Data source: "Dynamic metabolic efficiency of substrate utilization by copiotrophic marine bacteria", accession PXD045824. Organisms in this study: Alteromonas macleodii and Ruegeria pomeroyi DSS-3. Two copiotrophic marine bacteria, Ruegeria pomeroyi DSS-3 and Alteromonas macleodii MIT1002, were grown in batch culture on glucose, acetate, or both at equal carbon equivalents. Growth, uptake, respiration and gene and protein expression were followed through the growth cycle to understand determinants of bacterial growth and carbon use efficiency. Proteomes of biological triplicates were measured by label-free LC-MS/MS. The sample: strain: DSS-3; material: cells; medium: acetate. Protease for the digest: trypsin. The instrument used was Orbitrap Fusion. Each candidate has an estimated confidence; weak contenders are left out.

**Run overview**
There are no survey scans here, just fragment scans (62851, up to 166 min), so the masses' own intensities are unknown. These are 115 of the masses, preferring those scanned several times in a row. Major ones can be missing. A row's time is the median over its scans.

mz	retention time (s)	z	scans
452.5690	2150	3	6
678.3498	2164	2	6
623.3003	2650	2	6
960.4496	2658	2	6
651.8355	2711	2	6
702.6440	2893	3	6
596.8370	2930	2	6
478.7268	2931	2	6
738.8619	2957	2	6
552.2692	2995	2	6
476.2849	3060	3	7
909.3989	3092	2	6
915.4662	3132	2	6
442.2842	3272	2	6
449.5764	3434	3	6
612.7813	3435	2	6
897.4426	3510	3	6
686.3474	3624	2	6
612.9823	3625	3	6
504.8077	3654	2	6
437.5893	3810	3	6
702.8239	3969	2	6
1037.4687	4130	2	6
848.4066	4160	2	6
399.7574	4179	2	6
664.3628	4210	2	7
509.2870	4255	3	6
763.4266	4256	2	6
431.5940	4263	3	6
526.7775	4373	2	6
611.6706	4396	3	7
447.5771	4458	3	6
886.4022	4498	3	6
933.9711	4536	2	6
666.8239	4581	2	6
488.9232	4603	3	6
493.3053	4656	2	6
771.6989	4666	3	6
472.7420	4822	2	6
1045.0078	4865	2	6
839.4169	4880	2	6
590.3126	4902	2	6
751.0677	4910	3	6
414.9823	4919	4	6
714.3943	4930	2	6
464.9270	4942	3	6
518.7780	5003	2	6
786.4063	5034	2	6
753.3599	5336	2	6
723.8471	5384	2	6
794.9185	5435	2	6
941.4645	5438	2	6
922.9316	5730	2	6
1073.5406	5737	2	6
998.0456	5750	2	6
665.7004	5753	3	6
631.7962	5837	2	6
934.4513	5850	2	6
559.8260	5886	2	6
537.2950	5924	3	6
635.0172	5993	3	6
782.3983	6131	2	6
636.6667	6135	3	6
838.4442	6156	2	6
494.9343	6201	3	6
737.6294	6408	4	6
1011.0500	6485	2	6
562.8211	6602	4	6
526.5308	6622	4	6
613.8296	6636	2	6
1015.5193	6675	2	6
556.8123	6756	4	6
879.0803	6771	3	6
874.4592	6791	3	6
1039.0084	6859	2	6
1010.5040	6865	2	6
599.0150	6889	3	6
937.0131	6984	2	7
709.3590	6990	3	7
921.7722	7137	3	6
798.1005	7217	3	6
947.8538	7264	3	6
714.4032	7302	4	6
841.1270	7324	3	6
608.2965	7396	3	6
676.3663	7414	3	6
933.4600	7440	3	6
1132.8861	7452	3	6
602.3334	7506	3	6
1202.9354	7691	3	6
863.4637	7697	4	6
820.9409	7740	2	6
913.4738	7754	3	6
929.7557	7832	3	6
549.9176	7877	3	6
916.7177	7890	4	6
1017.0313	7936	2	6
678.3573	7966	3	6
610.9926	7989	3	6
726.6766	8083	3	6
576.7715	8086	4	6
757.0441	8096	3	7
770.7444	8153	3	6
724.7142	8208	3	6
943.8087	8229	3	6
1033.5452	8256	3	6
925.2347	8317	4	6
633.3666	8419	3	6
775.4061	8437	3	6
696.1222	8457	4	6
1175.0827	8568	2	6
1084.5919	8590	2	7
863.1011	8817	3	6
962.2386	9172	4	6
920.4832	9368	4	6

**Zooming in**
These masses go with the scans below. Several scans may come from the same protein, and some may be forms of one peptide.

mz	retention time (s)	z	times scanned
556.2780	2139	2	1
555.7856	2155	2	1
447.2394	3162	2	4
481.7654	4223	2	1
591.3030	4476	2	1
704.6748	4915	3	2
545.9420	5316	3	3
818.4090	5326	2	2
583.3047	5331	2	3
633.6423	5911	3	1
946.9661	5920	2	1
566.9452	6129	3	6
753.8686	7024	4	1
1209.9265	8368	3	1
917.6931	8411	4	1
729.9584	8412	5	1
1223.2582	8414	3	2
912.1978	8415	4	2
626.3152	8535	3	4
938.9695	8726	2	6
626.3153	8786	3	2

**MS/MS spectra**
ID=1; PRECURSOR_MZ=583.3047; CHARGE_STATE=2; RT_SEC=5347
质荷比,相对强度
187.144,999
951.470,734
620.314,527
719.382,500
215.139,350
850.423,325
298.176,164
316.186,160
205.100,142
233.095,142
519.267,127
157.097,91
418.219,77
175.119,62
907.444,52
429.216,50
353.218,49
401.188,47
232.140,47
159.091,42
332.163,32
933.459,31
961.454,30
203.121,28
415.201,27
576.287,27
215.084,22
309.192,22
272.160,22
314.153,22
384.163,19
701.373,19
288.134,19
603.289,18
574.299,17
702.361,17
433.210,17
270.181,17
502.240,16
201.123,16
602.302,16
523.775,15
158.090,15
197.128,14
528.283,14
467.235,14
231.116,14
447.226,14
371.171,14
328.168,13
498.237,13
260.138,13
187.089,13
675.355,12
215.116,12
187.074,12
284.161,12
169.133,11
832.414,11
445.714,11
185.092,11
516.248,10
Peak labels: a2 at 187.144 | y8 at 951.470 | y5 at 620.314 | y6 at 719.382 | b2 at 215.139 | y7 at 850.423 | b3-H2O at 298.176 | b3 at 316.186 | TM-CO internal at 205.100 | TM internal at 233.095 | y4 at 519.267 | y3 at 418.219 | y1 at 175.119 | b4-H2O at 429.216 | y3-NH3 at 401.188 | y2 at 232.140 | immonium W at 159.091 | TMV internal at 332.163 | y8-H2O at 933.459 | MV-CO internal at 203.121 | TM-H2O internal at 215.084 | TMV-H2O internal at 314.153 | y6-H2O at 701.373 | TW internal at 288.134 | y5-NH3 at 603.289 | p-H2O(2+) at 574.299 | y6-NH3 at 702.361 | TMVT internal at 433.210 | y4-NH3 at 502.240 | VT internal at 201.123 | y5-H2O at 602.302 | y9-H2O(2+) at 523.775 | y1-NH3 at 158.090 | b2-H2O at 197.128 | b5-H2O at 528.283 | y8-H2O(2+) at 467.235 | MV internal at 231.116 | b4 at 447.226 | TW-CO internal at 260.138 | y2-NH3 at 215.116 | y7-H2O at 832.414
Peptide: TLTMVTTWGR
Match confidence: very high
From: Bacterial extracellular solute-binding protein, family 7 (SPO2573, Q5LQB9)

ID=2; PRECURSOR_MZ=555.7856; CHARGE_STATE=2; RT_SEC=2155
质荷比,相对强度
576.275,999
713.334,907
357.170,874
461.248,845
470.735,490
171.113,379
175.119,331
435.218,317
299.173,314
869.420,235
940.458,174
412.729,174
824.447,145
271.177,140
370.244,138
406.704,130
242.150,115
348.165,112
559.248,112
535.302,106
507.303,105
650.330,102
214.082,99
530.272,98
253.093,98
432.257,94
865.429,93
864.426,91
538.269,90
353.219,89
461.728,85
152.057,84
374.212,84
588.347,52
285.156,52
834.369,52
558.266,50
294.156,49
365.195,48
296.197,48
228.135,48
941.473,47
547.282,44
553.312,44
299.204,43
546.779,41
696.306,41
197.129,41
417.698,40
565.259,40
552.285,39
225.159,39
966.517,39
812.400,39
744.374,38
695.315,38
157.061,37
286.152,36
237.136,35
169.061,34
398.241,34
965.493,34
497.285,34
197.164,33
Peak labels: y5 at 576.275 | y6 at 713.334 | y6(2+) at 357.170 | y4 at 461.248 | y9(2+) at 470.735 | b2 at 171.113 | y1 at 175.119 | y8(2+) at 435.218 | b4 at 299.173 | y8 at 869.420 | y9 at 940.458 | a4 at 271.177 | a5 at 370.244 | y7(2+) at 406.704 | b3 at 242.150 | y6-H2O(2+) at 348.165 | y5-NH3 at 559.248 | b6 at 535.302 | a6 at 507.303 | b7 at 650.330 | HD internal at 253.093 | y9-H2O(2+) at 461.728 | y3 at 374.212 | y5-H2O at 558.266 | GVH internal at 294.156 | AGVH internal at 365.195 | AGV internal at 228.135 | p-NH3(2+) at 547.282 | p-H2O(2+) at 546.779 | y6-NH3 at 696.306 | y7 at 812.400 | y6-H2O at 695.315 | y2-NH3 at 286.152 | VH internal at 237.136 | b5 at 398.241
Peptide: GLAGVHDSAQR
Match confidence: very high
From: Bacterial extracellular solute-binding protein, family 7 (SPO2573, Q5LQB9)

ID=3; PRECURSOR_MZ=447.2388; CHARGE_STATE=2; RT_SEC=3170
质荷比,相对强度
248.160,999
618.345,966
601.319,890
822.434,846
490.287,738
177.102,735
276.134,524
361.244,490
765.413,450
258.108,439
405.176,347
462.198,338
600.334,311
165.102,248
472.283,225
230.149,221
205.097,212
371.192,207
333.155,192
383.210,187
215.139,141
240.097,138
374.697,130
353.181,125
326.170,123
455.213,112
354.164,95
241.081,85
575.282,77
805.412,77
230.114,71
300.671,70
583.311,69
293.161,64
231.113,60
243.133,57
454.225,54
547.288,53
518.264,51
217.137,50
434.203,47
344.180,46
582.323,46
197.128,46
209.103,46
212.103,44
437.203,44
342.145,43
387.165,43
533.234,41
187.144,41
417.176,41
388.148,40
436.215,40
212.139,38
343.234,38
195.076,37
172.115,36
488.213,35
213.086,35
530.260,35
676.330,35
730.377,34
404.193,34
Peak labels: y2 at 248.160 | y5 at 618.345 | y5-NH3 at 601.319 | y7 at 822.434 | y4 at 490.287 | GF-CO internal at 177.102 | b3 at 276.134 | y3 at 361.244 | y6 at 765.413 | QE internal at 258.108 | FQE internal at 405.176 | GFQE internal at 462.198 | y5-H2O at 600.334 | y2-H2O at 230.149 | GF internal at 205.097 | QEI internal at 371.192 | GFQ internal at 333.155 | y6(2+) at 383.210 | IT internal at 215.139 | QE-H2O internal at 240.097 | y6-NH3(2+) at 374.697 | QEI-H2O internal at 353.181 | EIT-H2O internal at 326.170 | y7-NH3 at 805.412 | QE-CO internal at 230.114 | y5-H2O(2+) at 300.671 | EI internal at 243.133 | FQEI internal at 518.264 | EIT internal at 344.180 | IT-H2O internal at 197.128 | b4-NH3 at 387.165 | b5 at 533.234 | IT-CO internal at 187.144 | y3-H2O at 343.234 | b4 at 404.193
Peptide: AGFQEITK
Match confidence: very high
From: Bacterial extracellular solute-binding protein, family 7 (SPO2573, Q5LQB9)

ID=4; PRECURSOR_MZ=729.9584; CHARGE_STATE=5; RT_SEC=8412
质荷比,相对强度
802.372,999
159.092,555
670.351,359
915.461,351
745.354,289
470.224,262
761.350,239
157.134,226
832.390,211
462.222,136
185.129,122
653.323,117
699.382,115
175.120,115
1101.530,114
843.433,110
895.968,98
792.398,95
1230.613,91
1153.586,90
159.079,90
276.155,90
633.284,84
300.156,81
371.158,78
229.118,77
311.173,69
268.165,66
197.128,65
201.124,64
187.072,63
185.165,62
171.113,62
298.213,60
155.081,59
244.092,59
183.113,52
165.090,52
Peak labels: y7 at 802.372 | immonium W at 159.092 | b7 at 670.351 | y8 at 915.461 | y6 at 745.354 | PGSEV internal at 470.224 | AL-CO internal at 157.134 | y4 at 462.222 | AL internal at 185.129 | b7-NH3 at 653.323 | y9 at 1101.530 | b12 at 1153.586 | y2 at 276.155 | PGSEVY internal at 633.284 | AID internal at 300.156 | PGSE internal at 371.158 | EV internal at 229.118 | b4-H2O at 311.173 | IPG internal at 268.165 | LS internal at 201.124 | AD internal at 187.072 | b2 at 171.113 | PG internal at 155.081 | LS-H2O internal at 183.113
Peptide: LGASVQNIPGSEVYQALSSGAIDGTEWIGPWADEK
Match confidence: high
From: Bacterial extracellular solute-binding protein, family 7 (SPO2573, Q5LQB9)

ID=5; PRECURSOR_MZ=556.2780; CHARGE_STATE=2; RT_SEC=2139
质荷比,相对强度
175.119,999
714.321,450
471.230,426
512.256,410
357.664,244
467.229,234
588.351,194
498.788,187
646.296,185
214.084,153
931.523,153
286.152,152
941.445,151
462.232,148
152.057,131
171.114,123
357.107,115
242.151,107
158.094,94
Relative to scan 2, this peptide measures about 0.98 Da heavier. The peaks in common include scan 2's b2, b3 and y1. Shifted by that mass, divided by the ion's charge: that scan's y4 to 462.232, y6 to 714.321, y6(2+) to 357.664, y9 to 941.445, y9(2+) to 471.230.
Peak labels: y1 at 175.119 | y6 at 714.321 | y9(2+) at 471.230 | y6(2+) at 357.664 | y2-H2O at 286.152 | y9 at 941.445 | y4 at 462.232 | b2 at 171.114 | b3 at 242.151 | y1-NH3 at 158.094
Peptide: GLAGVHDSAQ(deam)R
Match confidence: high
From: Bacterial extracellular solute-binding protein, family 7 (SPO2573, Q5LQB9)

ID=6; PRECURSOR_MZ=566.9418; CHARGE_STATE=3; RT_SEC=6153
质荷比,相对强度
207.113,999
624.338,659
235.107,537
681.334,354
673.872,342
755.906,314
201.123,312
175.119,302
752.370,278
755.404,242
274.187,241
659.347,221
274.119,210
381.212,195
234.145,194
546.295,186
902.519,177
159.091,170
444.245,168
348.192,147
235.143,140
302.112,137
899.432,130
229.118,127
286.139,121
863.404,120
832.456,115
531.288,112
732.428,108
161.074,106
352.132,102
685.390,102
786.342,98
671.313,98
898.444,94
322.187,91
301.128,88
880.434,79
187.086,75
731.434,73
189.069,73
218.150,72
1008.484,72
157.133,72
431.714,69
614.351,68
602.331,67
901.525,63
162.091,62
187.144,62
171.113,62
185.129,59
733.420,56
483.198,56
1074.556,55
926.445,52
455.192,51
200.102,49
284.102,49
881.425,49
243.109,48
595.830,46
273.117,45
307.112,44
Peak labels: a2 at 207.113 | b2 at 235.107 | y6 at 681.334 | y7 at 752.370 | y3 at 381.212 | y2 at 234.145 | immonium W at 159.091 | b3 at 348.192 | y8-NH3 at 863.404 | GGW internal at 301.128 | y8 at 880.434 | y10 at 1008.484 | y8-H2O(2+) at 431.714 | AGN internal at 243.109 | GNT internal at 273.117
Peptide: SFLAGNTGAQAGGWFSK
Match confidence: high
From: Bacterial extracellular solute-binding protein, family 7 (SPO2573, Q5LQB9)

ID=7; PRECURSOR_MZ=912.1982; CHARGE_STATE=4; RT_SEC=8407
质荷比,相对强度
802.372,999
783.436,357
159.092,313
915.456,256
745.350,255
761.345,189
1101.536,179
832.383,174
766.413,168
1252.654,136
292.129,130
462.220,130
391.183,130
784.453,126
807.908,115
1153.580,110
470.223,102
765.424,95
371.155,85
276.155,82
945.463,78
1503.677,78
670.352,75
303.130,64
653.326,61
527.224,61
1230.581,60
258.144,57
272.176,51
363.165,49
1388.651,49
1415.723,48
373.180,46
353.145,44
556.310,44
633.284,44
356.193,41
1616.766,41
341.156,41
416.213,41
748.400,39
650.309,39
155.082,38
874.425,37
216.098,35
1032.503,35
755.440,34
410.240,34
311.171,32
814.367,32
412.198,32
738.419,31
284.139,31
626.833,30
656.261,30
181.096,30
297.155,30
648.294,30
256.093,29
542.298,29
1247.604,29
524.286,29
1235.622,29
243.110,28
The same neutral mass as scan 4, at another charge and at about the same time. Recurring here: scan 4's b7, b12, y2, y4, y6, y7, y8 and y9.
Peak labels: y7 at 802.372 | b8 at 783.436 | immonium W at 159.092 | y8 at 915.456 | y6 at 745.350 | y9 at 1101.536 | b8-NH3 at 766.413 | b13 at 1252.654 | YQ internal at 292.129 | y4 at 462.220 | y3 at 391.183 | b12 at 1153.580 | PGSEV internal at 470.223 | b8-H2O at 765.424 | PGSE internal at 371.155 | y2 at 276.155 | y13 at 1503.677 | b7 at 670.352 | SSGA internal at 303.130 | b7-NH3 at 653.326 | y10 at 1230.581 | y2-H2O at 258.144 | YQA internal at 363.165 | y12 at 1388.651 | b14 at 1415.723 | y6(2+) at 373.180 | b6 at 556.310 | PGSEVY internal at 633.284 | QNI internal at 356.193 | y14 at 1616.766 | PG internal at 155.082 | GAS internal at 216.098 | a8 at 755.440 | b5-H2O at 410.240 | b4-H2O at 311.171 | GPWA internal at 412.198 | PW internal at 284.139 | y5 at 648.294 | b13-NH3 at 1235.622 | QN internal at 243.110
Peptide: LGASVQNIPGSEVYQALSSGAIDGTEWIGPWADEK
Match confidence: very high
From: Bacterial extracellular solute-binding protein, family 7 (SPO2573, Q5LQB9)

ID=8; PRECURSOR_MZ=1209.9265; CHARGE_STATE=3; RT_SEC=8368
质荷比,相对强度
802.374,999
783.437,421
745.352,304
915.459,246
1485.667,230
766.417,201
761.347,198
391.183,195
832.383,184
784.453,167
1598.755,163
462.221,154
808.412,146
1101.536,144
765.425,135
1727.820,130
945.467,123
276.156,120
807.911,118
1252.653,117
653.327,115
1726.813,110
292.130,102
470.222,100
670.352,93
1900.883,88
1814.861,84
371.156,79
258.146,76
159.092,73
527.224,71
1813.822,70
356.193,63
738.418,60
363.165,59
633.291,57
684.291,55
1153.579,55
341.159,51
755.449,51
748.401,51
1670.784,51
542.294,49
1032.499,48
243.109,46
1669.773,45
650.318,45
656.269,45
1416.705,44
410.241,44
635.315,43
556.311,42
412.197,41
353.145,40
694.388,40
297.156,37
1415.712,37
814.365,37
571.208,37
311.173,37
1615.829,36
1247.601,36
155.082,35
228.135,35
Against scan 4, the neutral mass is about 18.00 Da lighter. Recurring here: that scan's b7, b12, y2, y4, y6, y7, y8 and y9.
Peak labels: y7 at 802.374 | b8 at 783.437 | y6 at 745.352 | y8 at 915.459 | y13 at 1485.667 | b8-NH3 at 766.417 | y3 at 391.183 | y14 at 1598.755 | y4 at 462.221 | y9 at 1101.536 | b8-H2O at 765.425 | y16+i at 1727.820 | y2 at 276.156 | b13 at 1252.653 | b7-NH3 at 653.327 | y16 at 1726.813 | YQ internal at 292.130 | PGSEV internal at 470.222 | b7 at 670.352 | y18 at 1900.883 | PGSE internal at 371.156 | y2-H2O at 258.146 | immonium W at 159.092 | y17 at 1813.822 | QNI internal at 356.193 | YQA internal at 363.165 | PGSEVY internal at 633.291 | b12 at 1153.579 | GPW internal at 341.159 | y15+i at 1670.784 | QN internal at 243.109 | y15 at 1669.773 | b14+i at 1416.705 | b5-H2O at 410.241 | b6 at 556.311 | GPWA internal at 412.197 | b14 at 1415.712 | b4-H2O at 311.173 | PG internal at 155.082 | VQ internal at 228.135
Peptide: LGASVQNIPGSEVYQALSSGAID(-h2o)GTEWIGPWADEK
Match confidence: moderate
Could also be: LGASVQNIPGSEVYQALSSGAIDGT(-h2o)EWIGPWADEK (very low)
From: Bacterial extracellular solute-binding protein, family 7 (SPO2573, Q5LQB9)

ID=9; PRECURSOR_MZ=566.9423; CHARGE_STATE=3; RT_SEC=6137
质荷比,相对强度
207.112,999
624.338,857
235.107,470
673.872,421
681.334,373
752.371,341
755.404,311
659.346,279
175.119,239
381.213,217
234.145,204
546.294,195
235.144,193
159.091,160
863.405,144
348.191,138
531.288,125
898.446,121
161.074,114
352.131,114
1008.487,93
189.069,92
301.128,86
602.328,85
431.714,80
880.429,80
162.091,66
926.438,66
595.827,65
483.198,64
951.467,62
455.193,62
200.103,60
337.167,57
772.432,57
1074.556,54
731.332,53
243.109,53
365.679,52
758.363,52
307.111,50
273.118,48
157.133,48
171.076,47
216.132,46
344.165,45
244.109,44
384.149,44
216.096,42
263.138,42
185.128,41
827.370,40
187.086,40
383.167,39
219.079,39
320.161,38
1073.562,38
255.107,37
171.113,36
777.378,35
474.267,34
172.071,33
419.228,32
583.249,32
Same precursor as scan 6 and at about the same time. Shared peaks include scan 6's b2, b3, y2, y3, y6, y7, y8 and y10.
Peak labels: a2 at 207.112 | b2 at 235.107 | y6 at 681.334 | y7 at 752.371 | y3 at 381.213 | y2 at 234.145 | immonium W at 159.091 | y8-NH3 at 863.405 | b3 at 348.191 | y10 at 1008.487 | GGW internal at 301.128 | y8-H2O(2+) at 431.714 | y8 at 880.429 | y9 at 951.467 | AQ internal at 200.103 | b8-NH3 at 731.332 | AGN internal at 243.109 | GNT internal at 273.118 | LA-CO internal at 157.133 | y2-H2O at 216.132 | GW internal at 244.109 | NT internal at 216.096 | LA internal at 185.128 | GNT-H2O internal at 255.107 | GN internal at 172.071 | b4 at 419.228
Peptide: SFLAGNTGAQAGGWFSK
Match confidence: high
From: Bacterial extracellular solute-binding protein, family 7 (SPO2573, Q5LQB9)

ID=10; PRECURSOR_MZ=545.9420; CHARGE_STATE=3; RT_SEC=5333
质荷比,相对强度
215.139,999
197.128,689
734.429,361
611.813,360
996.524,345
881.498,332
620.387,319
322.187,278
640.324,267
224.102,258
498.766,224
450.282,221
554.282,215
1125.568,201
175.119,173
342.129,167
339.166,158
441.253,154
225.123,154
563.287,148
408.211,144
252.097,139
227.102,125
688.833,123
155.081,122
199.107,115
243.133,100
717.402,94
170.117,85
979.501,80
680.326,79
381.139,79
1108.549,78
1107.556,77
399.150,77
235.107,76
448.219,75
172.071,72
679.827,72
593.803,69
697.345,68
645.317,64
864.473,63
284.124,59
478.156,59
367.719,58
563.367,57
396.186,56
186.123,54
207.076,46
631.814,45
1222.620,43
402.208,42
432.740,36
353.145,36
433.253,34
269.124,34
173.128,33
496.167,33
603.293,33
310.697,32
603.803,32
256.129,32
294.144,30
Peak labels: a2 at 215.139 | y6 at 734.429 | y10(2+) at 611.813 | y8 at 996.524 | y7 at 881.498 | y5 at 620.387 | y2 at 322.187 | y11(2+) at 640.324 | y8(2+) at 498.766 | y3 at 450.282 | y9-H2O(2+) at 554.282 | y9 at 1125.568 | y1 at 175.119 | PED internal at 342.129 | b3-H2O at 339.166 | y7(2+) at 441.253 | b2-H2O at 225.123 | y9(2+) at 563.287 | PE internal at 227.102 | y12-NH3(2+) at 688.833 | GP internal at 155.081 | PE-CO internal at 199.107 | b2 at 243.133 | y6-NH3 at 717.402 | y8-NH3 at 979.501 | y9-NH3 at 1108.549 | y9-H2O at 1107.556 | GPED internal at 399.150 | NG internal at 172.071 | y12(2+) at 697.345 | y7-NH3 at 864.473 | GPE internal at 284.124 | y6(2+) at 367.719 | y4 at 563.367 | b4-H2O at 396.186 | y11-NH3(2+) at 631.814 | y10 at 1222.620 | y7-NH3(2+) at 432.740 | y3-NH3 at 433.253 | NGP internal at 269.124 | y5(2+) at 310.697
Peptide: EINGPEDFNGLKFR
Match confidence: very high
From: Bacterial extracellular solute-binding protein, family 7 (SPO2573, Q5LQB9)

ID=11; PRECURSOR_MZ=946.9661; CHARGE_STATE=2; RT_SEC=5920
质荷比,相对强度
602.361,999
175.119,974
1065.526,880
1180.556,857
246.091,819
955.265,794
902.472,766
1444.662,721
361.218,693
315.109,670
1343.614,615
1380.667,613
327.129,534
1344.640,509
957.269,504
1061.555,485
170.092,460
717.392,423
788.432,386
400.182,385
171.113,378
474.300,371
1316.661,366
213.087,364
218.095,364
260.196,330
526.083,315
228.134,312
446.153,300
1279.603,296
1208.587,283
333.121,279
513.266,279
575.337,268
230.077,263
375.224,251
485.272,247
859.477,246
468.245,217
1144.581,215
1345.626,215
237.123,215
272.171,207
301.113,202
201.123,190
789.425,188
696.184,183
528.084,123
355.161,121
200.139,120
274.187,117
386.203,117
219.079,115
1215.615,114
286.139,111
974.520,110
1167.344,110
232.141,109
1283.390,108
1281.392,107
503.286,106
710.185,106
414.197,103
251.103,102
Peak labels: y13 at 1380.667 | y10 at 1061.555 | b4 at 400.182 | b2 at 171.113 | y13-CH4SO at 1316.661 | y2 at 260.196 | y12 at 1279.603 | y11 at 1208.587 | b5 at 513.266 | y5 at 575.337 | y3 at 375.224 | a5 at 485.272 | y8 at 859.477 | y11-CH4SO at 1144.581 | y12-CH4SO at 1215.615 | b3 at 286.139 | y9 at 974.520
Peptide: VADNITAM(ox)SDGNLTVDLK
Match confidence: very high
From: Bacterial extracellular solute-binding protein, family 7 (SPO2573, Q5LQB9)

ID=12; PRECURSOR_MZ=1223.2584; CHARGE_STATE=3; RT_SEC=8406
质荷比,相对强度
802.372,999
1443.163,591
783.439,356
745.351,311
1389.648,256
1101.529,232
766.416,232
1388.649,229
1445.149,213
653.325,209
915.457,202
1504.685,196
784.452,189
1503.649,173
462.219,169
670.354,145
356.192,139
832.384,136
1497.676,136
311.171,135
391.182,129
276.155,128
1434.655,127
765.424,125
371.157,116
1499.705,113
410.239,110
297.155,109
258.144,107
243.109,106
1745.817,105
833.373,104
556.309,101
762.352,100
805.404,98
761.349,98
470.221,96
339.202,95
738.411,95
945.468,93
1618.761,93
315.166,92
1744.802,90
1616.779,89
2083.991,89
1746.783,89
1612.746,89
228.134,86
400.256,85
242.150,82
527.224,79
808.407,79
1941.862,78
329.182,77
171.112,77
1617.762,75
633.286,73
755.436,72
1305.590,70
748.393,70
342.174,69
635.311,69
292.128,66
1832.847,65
Relative to scan 7, this peptide measures about 21.99 Da heavier. Recurring here: scan 7's y2, y3, y4, y6, y7, y8, y9 and y12.
Peak labels: y7 at 802.372 | y27(2+) at 1443.163 | b8 at 783.439 | y6 at 745.351 | y12+i at 1389.648 | y9 at 1101.529 | b8-NH3 at 766.416 | y12 at 1388.649 | b7-NH3 at 653.325 | y8 at 915.457 | y4 at 462.219 | b7 at 670.354 | QNI internal at 356.192 | b4-H2O at 311.171 | y3 at 391.182 | y2 at 276.155 | y27-NH3(2+) at 1434.655 | b8-H2O at 765.424 | y28(2+) at 1499.705 | b5-H2O at 410.239 | SVQ-H2O internal at 297.155 | y2-H2O at 258.144 | QN internal at 243.109 | y16+i at 1745.817 | b6 at 556.309 | SVQ internal at 315.166 | y16 at 1744.802 | VQ internal at 228.134 | b3 at 242.150 | b4 at 329.182 | b2 at 171.112 | a8 at 755.436 | VQN internal at 342.174 | YQ internal at 292.128
Peptide: LGASVQNIPGSEVYQALSSGAIDGTEWIGPWADEK, carrying a sodium ion in place of a proton (+21.982 Da) at an undetermined site
Match confidence: high
From: Bacterial extracellular solute-binding protein, family 7 (SPO2573, Q5LQB9)

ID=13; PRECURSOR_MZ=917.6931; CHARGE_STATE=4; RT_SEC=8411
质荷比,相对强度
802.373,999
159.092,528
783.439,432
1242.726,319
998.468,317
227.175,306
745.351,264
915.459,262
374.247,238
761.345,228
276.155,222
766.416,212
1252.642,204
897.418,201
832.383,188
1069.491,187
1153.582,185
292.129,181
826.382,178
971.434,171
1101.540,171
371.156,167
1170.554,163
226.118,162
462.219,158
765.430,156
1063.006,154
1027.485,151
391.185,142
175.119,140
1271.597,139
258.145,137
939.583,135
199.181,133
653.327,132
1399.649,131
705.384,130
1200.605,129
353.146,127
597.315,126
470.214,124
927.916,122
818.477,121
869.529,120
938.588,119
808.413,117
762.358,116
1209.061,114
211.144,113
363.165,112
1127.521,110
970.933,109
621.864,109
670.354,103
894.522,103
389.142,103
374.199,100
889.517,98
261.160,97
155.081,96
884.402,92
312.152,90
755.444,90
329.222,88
Peak labels: y7 at 802.373 | immonium W at 159.092 | b8 at 783.439 | y6 at 745.351 | y8 at 915.459 | y2 at 276.155 | b8-NH3 at 766.416 | b13 at 1252.642 | b12 at 1153.582 | YQ internal at 292.129 | y18(2+)+i at 971.434 | y9 at 1101.540 | PGSE internal at 371.156 | y4 at 462.219 | b8-H2O at 765.430 | y20(2+) at 1063.006 | y19(2+) at 1027.485 | y3 at 391.185 | y2-H2O at 258.145 | b7-NH3 at 653.327 | IP internal at 211.144 | YQA internal at 363.165 | y18(2+) at 970.933 | b7 at 670.354 | PG internal at 155.081 | a8 at 755.444
Peptide: LGASVQNIPGSEVYQALSSGAIDGTEWIGPWADEK + a sodium ion in place of a proton (+21.982 Da) (site open)
Match confidence: low
From: Bacterial extracellular solute-binding protein, family 7 (SPO2573, Q5LQB9), if the peptide is right

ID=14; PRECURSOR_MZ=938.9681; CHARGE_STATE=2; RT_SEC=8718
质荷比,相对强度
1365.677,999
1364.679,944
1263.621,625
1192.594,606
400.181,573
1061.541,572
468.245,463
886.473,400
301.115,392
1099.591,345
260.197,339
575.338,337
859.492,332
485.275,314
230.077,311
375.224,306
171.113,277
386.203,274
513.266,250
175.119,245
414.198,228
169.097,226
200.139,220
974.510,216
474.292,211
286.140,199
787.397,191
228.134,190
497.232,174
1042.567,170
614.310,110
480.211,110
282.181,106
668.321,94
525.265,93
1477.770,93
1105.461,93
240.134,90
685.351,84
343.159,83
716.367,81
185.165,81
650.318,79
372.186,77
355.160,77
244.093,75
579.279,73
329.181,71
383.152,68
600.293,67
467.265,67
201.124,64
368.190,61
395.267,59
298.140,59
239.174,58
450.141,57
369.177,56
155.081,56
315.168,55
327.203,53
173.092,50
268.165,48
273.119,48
Compared with scan 11, the neutral mass is about 16.00 Da lighter. Shared peaks include scan 11's b4, b5, y2, y3, y5, y8, y9 and y10. Moved by the same mass: that scan's y11 to 1192.594, y12 to 1263.621, y13 to 1364.679.
Peak labels: y13+i at 1365.677 | y13 at 1364.679 | y12 at 1263.621 | y11 at 1192.594 | b4 at 400.181 | y10 at 1061.541 | ADN internal at 301.115 | y2 at 260.197 | y5 at 575.338 | y8 at 859.492 | a5 at 485.275 | DN internal at 230.077 | y3 at 375.224 | b2 at 171.113 | GNLT internal at 386.203 | b5 at 513.266 | ADNI internal at 414.198 | NI-CO internal at 200.139 | y9 at 974.510 | y4 at 474.292 | b3 at 286.140 | y15-H2O(2+) at 787.397 | NI internal at 228.134 | b6 at 614.310 | b7-NH3 at 668.321 | y14 at 1477.770 | b7 at 685.351 | DNI internal at 343.159 | a4 at 372.186 | NIT internal at 329.181 | b4-NH3 at 383.152 | TV internal at 201.124 | TA-H2O internal at 155.081 | TA internal at 173.092
Peptide: VADNITAMSDGNLTVDLK
Match confidence: very high
From: Bacterial extracellular solute-binding protein, family 7 (SPO2573, Q5LQB9)

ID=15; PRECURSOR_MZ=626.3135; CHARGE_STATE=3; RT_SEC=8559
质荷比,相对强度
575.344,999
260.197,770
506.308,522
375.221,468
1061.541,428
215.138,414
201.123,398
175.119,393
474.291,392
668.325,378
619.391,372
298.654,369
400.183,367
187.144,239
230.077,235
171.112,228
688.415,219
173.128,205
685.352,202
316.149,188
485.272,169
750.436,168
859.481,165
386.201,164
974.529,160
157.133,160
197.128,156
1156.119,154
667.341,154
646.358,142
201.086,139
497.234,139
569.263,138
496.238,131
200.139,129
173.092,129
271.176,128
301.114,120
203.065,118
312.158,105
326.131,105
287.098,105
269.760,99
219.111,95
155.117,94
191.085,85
The same neutral mass as scan 14, at another charge, but 3 min earlier. Recurring here: that scan's b7, y2, y3, y4, y5, y8, y9 and y10.
Peak labels: y5 at 575.344 | y2 at 260.197 | y3 at 375.221 | y10 at 1061.541 | IT internal at 215.138 | TV internal at 201.123 | y4 at 474.291 | b7-NH3 at 668.325 | b4 at 400.183 | IT-CO internal at 187.144 | DN internal at 230.077 | b2 at 171.112 | y6 at 688.415 | TV-CO internal at 173.128 | b7 at 685.352 | TVD internal at 316.149 | y8 at 859.481 | GNLT internal at 386.201 | y9 at 974.529 | IT-H2O internal at 197.128 | b7-H2O at 667.341 | b5-NH3 at 496.238 | TA internal at 173.092 | ADN internal at 301.114 | SD internal at 203.065 | DGN internal at 287.098
Peptide: VADNITAMSDGNLTVDLK
Match confidence: very high
From: Bacterial extracellular solute-binding protein, family 7 (SPO2573, Q5LQB9)

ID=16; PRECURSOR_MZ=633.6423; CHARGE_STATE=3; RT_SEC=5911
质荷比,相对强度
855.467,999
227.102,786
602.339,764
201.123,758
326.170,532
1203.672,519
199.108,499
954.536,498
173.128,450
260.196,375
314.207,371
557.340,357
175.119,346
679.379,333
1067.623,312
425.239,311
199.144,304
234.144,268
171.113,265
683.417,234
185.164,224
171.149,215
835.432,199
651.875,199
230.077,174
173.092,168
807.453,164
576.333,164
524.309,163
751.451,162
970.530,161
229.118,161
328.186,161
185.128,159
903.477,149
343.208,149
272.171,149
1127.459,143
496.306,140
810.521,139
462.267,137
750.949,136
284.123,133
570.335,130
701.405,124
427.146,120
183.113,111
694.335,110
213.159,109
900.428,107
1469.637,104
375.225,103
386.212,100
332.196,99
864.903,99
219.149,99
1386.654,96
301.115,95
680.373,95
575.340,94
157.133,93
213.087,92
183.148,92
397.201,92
Peak labels: y2 at 260.196 | b2 at 171.113 | y17(2+) at 900.428 | y3 at 375.225 | y16(2+) at 864.903 | y13 at 1386.654 | y5 at 575.340
Peptide: VADNITAMSDGNLTVDLK with a sodium ion in place of a proton (+21.982 Da); the site is not settled
Match confidence: low
From: Bacterial extracellular solute-binding protein, family 7 (SPO2573, Q5LQB9), if the peptide is right

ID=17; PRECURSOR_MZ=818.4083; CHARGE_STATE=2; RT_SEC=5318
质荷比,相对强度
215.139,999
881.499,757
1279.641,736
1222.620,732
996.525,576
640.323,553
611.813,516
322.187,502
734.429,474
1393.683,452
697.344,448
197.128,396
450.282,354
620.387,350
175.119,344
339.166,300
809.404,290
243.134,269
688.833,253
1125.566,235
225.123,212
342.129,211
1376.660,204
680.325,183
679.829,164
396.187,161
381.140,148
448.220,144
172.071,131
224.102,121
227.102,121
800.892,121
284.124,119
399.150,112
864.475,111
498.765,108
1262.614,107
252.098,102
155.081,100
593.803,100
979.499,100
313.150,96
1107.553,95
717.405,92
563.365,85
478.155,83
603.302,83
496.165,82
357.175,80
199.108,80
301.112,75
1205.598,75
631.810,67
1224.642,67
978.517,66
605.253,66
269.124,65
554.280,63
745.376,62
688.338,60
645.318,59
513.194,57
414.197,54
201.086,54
The same neutral mass as scan 10, at another charge and at about the same time. The peaks in common include that scan's y7, y8, y8(2+), y9, y10, y10(2+), y11(2+) and y12(2+).
Peak labels: a2 at 215.139 | y7 at 881.499 | y11 at 1279.641 | y10 at 1222.620 | y8 at 996.525 | y11(2+) at 640.323 | y10(2+) at 611.813 | y2 at 322.187 | y6 at 734.429 | y12 at 1393.683 | y12(2+) at 697.344 | y3 at 450.282 | y5 at 620.387 | y1 at 175.119 | b3-H2O at 339.166 | p-H2O(2+) at 809.404 | b2 at 243.134 | y12-NH3(2+) at 688.833 | y9 at 1125.566 | b2-H2O at 225.123 | PED internal at 342.129 | y12-NH3 at 1376.660 | b4-H2O at 396.187 | NG internal at 172.071 | PE internal at 227.102 | GPE internal at 284.124 | GPED internal at 399.150 | y7-NH3 at 864.475 | y8(2+) at 498.765 | y11-NH3 at 1262.614 | GP internal at 155.081 | y8-NH3 at 979.499 | y9-H2O at 1107.553 | y6-NH3 at 717.405 | y4 at 563.365 | y10-NH3(2+) at 603.302 | b3 at 357.175 | PE-CO internal at 199.108 | y10-NH3 at 1205.598 | y11-NH3(2+) at 631.810 | y8-H2O at 978.517 | NGP internal at 269.124 | y9-H2O(2+) at 554.280 | y13-NH3(2+) at 745.376 | y12-H2O(2+) at 688.338 | b4 at 414.197
Peptide: EINGPEDFNGLKFR
Match confidence: very high
From: Bacterial extracellular solute-binding protein, family 7 (SPO2573, Q5LQB9)

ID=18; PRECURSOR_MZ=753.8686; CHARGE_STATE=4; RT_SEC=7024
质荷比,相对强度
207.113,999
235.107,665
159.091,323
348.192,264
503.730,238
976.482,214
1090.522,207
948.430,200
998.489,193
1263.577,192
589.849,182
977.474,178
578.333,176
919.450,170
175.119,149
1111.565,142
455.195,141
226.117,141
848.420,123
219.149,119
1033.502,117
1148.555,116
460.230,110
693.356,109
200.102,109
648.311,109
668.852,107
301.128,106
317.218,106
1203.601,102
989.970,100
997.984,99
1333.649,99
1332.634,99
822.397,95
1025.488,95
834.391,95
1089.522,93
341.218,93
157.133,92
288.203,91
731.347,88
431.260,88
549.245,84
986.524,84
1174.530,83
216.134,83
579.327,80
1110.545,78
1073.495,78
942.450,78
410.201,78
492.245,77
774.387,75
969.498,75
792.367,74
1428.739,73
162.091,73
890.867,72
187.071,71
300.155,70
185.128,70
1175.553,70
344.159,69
Peak labels: a2 at 207.113 | b2 at 235.107 | immonium W at 159.091 | b3 at 348.192 | y10 at 1090.522 | y18(2+)+i at 998.489 | y5 at 578.333 | y8 at 919.450 | y19(2+) at 1033.502 | y8(2+) at 460.230 | y6 at 693.356 | AQ internal at 200.102 | GGW internal at 301.128 | y3 at 317.218 | y11 at 1203.601 | y18(2+) at 997.984 | y12+i at 1333.649 | y12 at 1332.634 | y7 at 822.397 | LA-CO internal at 157.133 | y4 at 431.260 | y4(2+) at 216.134 | y10-NH3 at 1073.495 | FSKE internal at 492.245 | y14(2+) at 774.387 | LA internal at 185.128 | AGNT internal at 344.159
Peptide: SFLAGNTGAQAGGWFSKEINGPEDFNGLK
Match confidence: very high
From: Bacterial extracellular solute-binding protein, family 7 (SPO2573, Q5LQB9)

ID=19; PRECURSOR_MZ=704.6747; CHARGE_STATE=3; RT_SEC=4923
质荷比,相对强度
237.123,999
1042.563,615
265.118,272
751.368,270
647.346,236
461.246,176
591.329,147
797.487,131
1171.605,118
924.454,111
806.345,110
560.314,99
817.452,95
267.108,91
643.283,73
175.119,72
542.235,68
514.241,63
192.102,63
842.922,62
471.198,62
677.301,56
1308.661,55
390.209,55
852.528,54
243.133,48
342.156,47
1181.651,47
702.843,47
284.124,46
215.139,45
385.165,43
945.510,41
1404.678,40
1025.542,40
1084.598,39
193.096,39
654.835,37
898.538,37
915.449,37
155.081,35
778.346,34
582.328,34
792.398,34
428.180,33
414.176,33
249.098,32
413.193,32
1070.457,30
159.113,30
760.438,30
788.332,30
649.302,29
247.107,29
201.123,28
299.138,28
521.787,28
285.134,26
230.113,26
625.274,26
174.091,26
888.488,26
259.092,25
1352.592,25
Peak labels: a2 at 237.123 | y11 at 1042.563 | b2 at 265.118 | y6 at 647.346 | y4 at 461.246 | y12 at 1171.605 | y18(2+) at 924.454 | y5 at 560.314 | y8 at 817.452 | HE internal at 267.108 | y1 at 175.119 | y17(2+) at 842.922 | GFHE internal at 471.198 | y13 at 1308.661 | y3 at 390.209 | GFH internal at 342.156 | EPG internal at 284.124 | y10 at 945.510 | y11-NH3 at 1025.542 | y13(2+) at 654.835 | y18-H2O(2+) at 915.449 | PG internal at 155.081 | y16(2+) at 792.398 | b3 at 428.180 | FHE internal at 414.176 | HE-H2O internal at 249.098 | AGFH internal at 413.193 | b9 at 1070.457 | b2-H2O at 247.107 | LS internal at 201.123 | y11(2+) at 521.787 | FH internal at 285.134 | TAG internal at 230.113 | y9 at 888.488 | b13 at 1352.592
Peptide: TYYTAGFHEPGAGLSVATNR
Match confidence: very high
From: Bacterial extracellular solute-binding protein, family 7 (SPO2573, Q5LQB9)

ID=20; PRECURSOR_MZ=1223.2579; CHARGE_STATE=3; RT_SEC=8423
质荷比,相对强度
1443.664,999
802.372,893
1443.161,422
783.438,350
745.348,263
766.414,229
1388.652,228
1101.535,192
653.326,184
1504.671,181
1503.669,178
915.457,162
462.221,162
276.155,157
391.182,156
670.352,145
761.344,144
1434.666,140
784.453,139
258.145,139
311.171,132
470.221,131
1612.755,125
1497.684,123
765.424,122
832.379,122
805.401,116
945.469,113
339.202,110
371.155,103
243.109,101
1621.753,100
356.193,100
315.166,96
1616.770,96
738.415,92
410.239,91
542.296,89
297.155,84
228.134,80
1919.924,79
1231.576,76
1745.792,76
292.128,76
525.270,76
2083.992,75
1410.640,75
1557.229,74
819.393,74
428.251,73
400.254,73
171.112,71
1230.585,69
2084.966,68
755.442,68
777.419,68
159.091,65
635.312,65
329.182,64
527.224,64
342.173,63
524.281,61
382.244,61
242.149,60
The same precursor as scan 12 and at about the same time. Shared peaks include scan 12's y3, y4, y6, y7, y8, y9, y12 and y27(2+).
Peak labels: y27(2+)+i at 1443.664 | y7 at 802.372 | y27(2+) at 1443.161 | b8 at 783.438 | y6 at 745.348 | b8-NH3 at 766.414 | y12 at 1388.652 | y9 at 1101.535 | b7-NH3 at 653.326 | y13+i at 1504.671 | y13 at 1503.669 | y8 at 915.457 | y4 at 462.221 | y2 at 276.155 | y3 at 391.182 | b7 at 670.352 | y27-NH3(2+) at 1434.666 | y2-H2O at 258.145 | b4-H2O at 311.171 | b8-H2O at 765.424 | QN internal at 243.109 | QNI internal at 356.193 | SVQ internal at 315.166 | y14 at 1616.770 | b5-H2O at 410.239 | SVQ-H2O internal at 297.155 | VQ internal at 228.134 | YQ internal at 292.128 | b5 at 428.251 | a5 at 400.254 | b2 at 171.112 | y10 at 1230.585 | y20-H2O at 2084.966 | a8 at 755.442 | immonium W at 159.091 | b4 at 329.182 | b3 at 242.149
Peptide: LGASVQNIPGSEVYQALSSGAIDGTEWIGPWADEK + a sodium ion in place of a proton (+21.982 Da) (site open)
Match confidence: high
From: Bacterial extracellular solute-binding protein, family 7 (SPO2573, Q5LQB9)

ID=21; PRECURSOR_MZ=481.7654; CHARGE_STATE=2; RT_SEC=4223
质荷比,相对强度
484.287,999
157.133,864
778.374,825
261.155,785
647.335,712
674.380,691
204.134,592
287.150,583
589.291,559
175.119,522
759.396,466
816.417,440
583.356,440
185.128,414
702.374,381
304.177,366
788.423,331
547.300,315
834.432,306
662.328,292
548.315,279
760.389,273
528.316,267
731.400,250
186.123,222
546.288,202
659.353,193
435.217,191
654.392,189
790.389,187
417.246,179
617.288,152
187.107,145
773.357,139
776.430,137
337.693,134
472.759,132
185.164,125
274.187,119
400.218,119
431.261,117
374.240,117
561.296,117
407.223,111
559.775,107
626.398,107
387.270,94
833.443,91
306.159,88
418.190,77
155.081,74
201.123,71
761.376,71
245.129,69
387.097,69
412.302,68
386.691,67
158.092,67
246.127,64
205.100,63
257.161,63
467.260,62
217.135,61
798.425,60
Peak labels: y3 at 261.155 | a6 at 674.380 | y2 at 204.134 | b2-NH3 at 287.150 | b5 at 589.291 | b7 at 759.396 | b8 at 816.417 | b6 at 702.374 | b2 at 304.177 | a8 at 788.423 | y6 at 528.316 | a7 at 731.400 | y2-H2O at 186.123 | y7 at 659.353 | b3 at 435.217 | y2-NH3 at 187.107 | p-H2O(2+) at 472.759 | y5 at 431.261 | y4 at 374.240 | a5 at 561.296 | a3 at 407.223 | b3-NH3 at 418.190 | y8-NH3 at 798.425
Peptide: FRMPGLGGK
Match confidence: very high
From: Bacterial extracellular solute-binding protein, family 7 (SPO2573, Q5LQB9)

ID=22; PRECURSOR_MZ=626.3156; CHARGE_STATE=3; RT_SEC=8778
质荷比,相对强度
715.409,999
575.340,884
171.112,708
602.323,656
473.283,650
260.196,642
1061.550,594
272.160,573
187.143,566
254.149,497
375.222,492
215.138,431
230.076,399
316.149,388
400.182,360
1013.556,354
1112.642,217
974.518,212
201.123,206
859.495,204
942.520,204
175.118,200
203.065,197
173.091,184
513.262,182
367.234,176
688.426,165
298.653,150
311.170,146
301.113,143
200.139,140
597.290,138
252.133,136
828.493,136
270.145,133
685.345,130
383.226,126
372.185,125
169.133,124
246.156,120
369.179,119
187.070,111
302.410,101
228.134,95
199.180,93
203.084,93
The same neutral mass as scan 14, at another charge. Shared peaks include scan 14's b5, b7, y2, y3, y5, y8, y9 and y10.
Peak labels: y5 at 575.340 | b2 at 171.112 | y2 at 260.196 | y10 at 1061.550 | y3 at 375.222 | TVD internal at 316.149 | b4 at 400.182 | y9 at 974.518 | y8 at 859.495 | b5 at 513.262 | y6 at 688.426 | ADN internal at 301.113 | b6-NH3 at 597.290 | b7 at 685.345 | a4 at 372.185
Peptide: VADNITAMSDGNLTVDLK
Match confidence: very high
From: Bacterial extracellular solute-binding protein, family 7 (SPO2573, Q5LQB9)
Likely interfering peptide: AVTIPATIVANILEGAVAR [z=3] - y1 at 175.118 | y2 at 246.156 | b3 at 272.160 | y5 at 473.283 | y6 at 602.323 | y7 at 715.409 | y8 at 828.493 | y11 at 1112.642

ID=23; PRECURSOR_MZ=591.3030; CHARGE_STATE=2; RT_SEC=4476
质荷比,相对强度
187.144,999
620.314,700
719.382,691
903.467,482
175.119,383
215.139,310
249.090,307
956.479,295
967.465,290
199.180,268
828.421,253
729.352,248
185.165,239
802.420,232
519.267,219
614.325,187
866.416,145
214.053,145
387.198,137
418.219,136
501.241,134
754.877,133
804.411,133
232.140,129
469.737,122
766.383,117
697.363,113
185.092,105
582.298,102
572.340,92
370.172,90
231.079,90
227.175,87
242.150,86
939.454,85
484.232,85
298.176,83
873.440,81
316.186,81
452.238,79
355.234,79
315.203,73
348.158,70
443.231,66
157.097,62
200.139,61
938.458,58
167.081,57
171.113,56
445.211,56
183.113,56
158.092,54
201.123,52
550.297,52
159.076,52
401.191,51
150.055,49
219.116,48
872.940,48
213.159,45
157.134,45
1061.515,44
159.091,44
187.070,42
Against scan 1, this peptide measures about 16.00 Da heavier. Recurring here: that scan's b2, b3, y1, y2, y3, y4, y5 and y6. Shifted by that mass: scan 1's y7 to 866.416, y8 to 967.465.
Peak labels: a2 at 187.144 | y5 at 620.314 | y6 at 719.382 | y8-CH4SO at 903.467 | y1 at 175.119 | b2 at 215.139 | TM(ox) internal at 249.090 | y8 at 967.465 | y7-CH4SO at 802.420 | y4 at 519.267 | y7 at 866.416 | y3 at 418.219 | y2 at 232.140 | p-H2O(2+) at 582.298 | TM(ox)-H2O internal at 231.079 | y8(2+) at 484.232 | b3-H2O at 298.176 | b3 at 316.186 | y8-CH4SO(2+) at 452.238 | TM(ox)V internal at 348.158 | b4-H2O at 445.211 | VT-H2O internal at 183.113 | y1-NH3 at 158.092 | VT internal at 201.123 | y3-NH3 at 401.191 | immonium W at 159.091
Peptide: TLTM(ox)VTTWGR
Match confidence: very high
From: Bacterial extracellular solute-binding protein, family 7 (SPO2573, Q5LQB9)

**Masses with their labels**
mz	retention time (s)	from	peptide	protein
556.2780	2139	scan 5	GLAGVHDSAQ(deam)R	Bacterial extracellular solute-binding protein, family 7 (Q5LQB9)
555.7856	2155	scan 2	GLAGVHDSAQR	Bacterial extracellular solute-binding protein, family 7 (Q5LQB9)
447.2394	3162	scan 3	AGFQEITK	Bacterial extracellular solute-binding protein, family 7 (Q5LQB9)
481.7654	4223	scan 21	FRMPGLGGK	Bacterial extracellular solute-binding protein, family 7 (Q5LQB9)
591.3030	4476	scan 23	TLTM(ox)VTTWGR	Bacterial extracellular solute-binding protein, family 7 (Q5LQB9)
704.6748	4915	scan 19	TYYTAGFHEPGAGLSVATNR	Bacterial extracellular solute-binding protein, family 7 (Q5LQB9)
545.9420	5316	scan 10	EINGPEDFNGLKFR	Bacterial extracellular solute-binding protein, family 7 (Q5LQB9)
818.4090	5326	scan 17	EINGPEDFNGLKFR	Bacterial extracellular solute-binding protein, family 7 (Q5LQB9)
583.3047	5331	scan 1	TLTMVTTWGR	Bacterial extracellular solute-binding protein, family 7 (Q5LQB9)
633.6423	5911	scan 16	VADNITAMSDGNLTVDLK and a sodium ion in place of a proton (+21.982 Da), position not fixed by the fragments (only a guess)	Bacterial extracellular solute-binding protein, family 7 (Q5LQB9), if the peptide is right
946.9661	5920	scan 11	VADNITAM(ox)SDGNLTVDLK	Bacterial extracellular solute-binding protein, family 7 (Q5LQB9)
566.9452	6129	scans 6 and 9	SFLAGNTGAQAGGWFSK	Bacterial extracellular solute-binding protein, family 7 (Q5LQB9)
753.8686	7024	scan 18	SFLAGNTGAQAGGWFSKEINGPEDFNGLK	Bacterial extracellular solute-binding protein, family 7 (Q5LQB9)
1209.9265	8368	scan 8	LGASVQNIPGSEVYQALSSGAID(-h2o)GTEWIGPWADEK (site uncertain)	Bacterial extracellular solute-binding protein, family 7 (Q5LQB9)
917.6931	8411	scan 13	LGASVQNIPGSEVYQALSSGAIDGTEWIGPWADEK and a sodium ion in place of a proton (+21.982 Da), position not fixed by the fragments (only a guess)	Bacterial extracellular solute-binding protein, family 7 (Q5LQB9), if the peptide is right
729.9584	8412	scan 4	LGASVQNIPGSEVYQALSSGAIDGTEWIGPWADEK	Bacterial extracellular solute-binding protein, family 7 (Q5LQB9)
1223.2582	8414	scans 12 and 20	LGASVQNIPGSEVYQALSSGAIDGTEWIGPWADEK with a sodium ion in place of a proton (+21.982 Da); the site is not settled	Bacterial extracellular solute-binding protein, family 7 (Q5LQB9)
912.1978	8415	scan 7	LGASVQNIPGSEVYQALSSGAIDGTEWIGPWADEK	Bacterial extracellular solute-binding protein, family 7 (Q5LQB9)
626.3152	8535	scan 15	VADNITAMSDGNLTVDLK	Bacterial extracellular solute-binding protein, family 7 (Q5LQB9)
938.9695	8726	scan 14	VADNITAMSDGNLTVDLK	Bacterial extracellular solute-binding protein, family 7 (Q5LQB9)
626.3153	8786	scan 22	VADNITAMSDGNLTVDLK	Bacterial extracellular solute-binding protein, family 7 (Q5LQB9)

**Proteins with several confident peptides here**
- Scans 1, 2, 3, 4, 5, 6, 7, 8, 9, 10, 11, 12, 14, 15, 17, 18, 19, 20, 21, 22 and 23: 10 peptides of Bacterial extracellular solute-binding protein, family 7 (SPO2573, Q5LQB9). These scans cover residues 34-72, 148-185 and 190-252 of its 361 residues. Scans 13 and 16 may belong here too.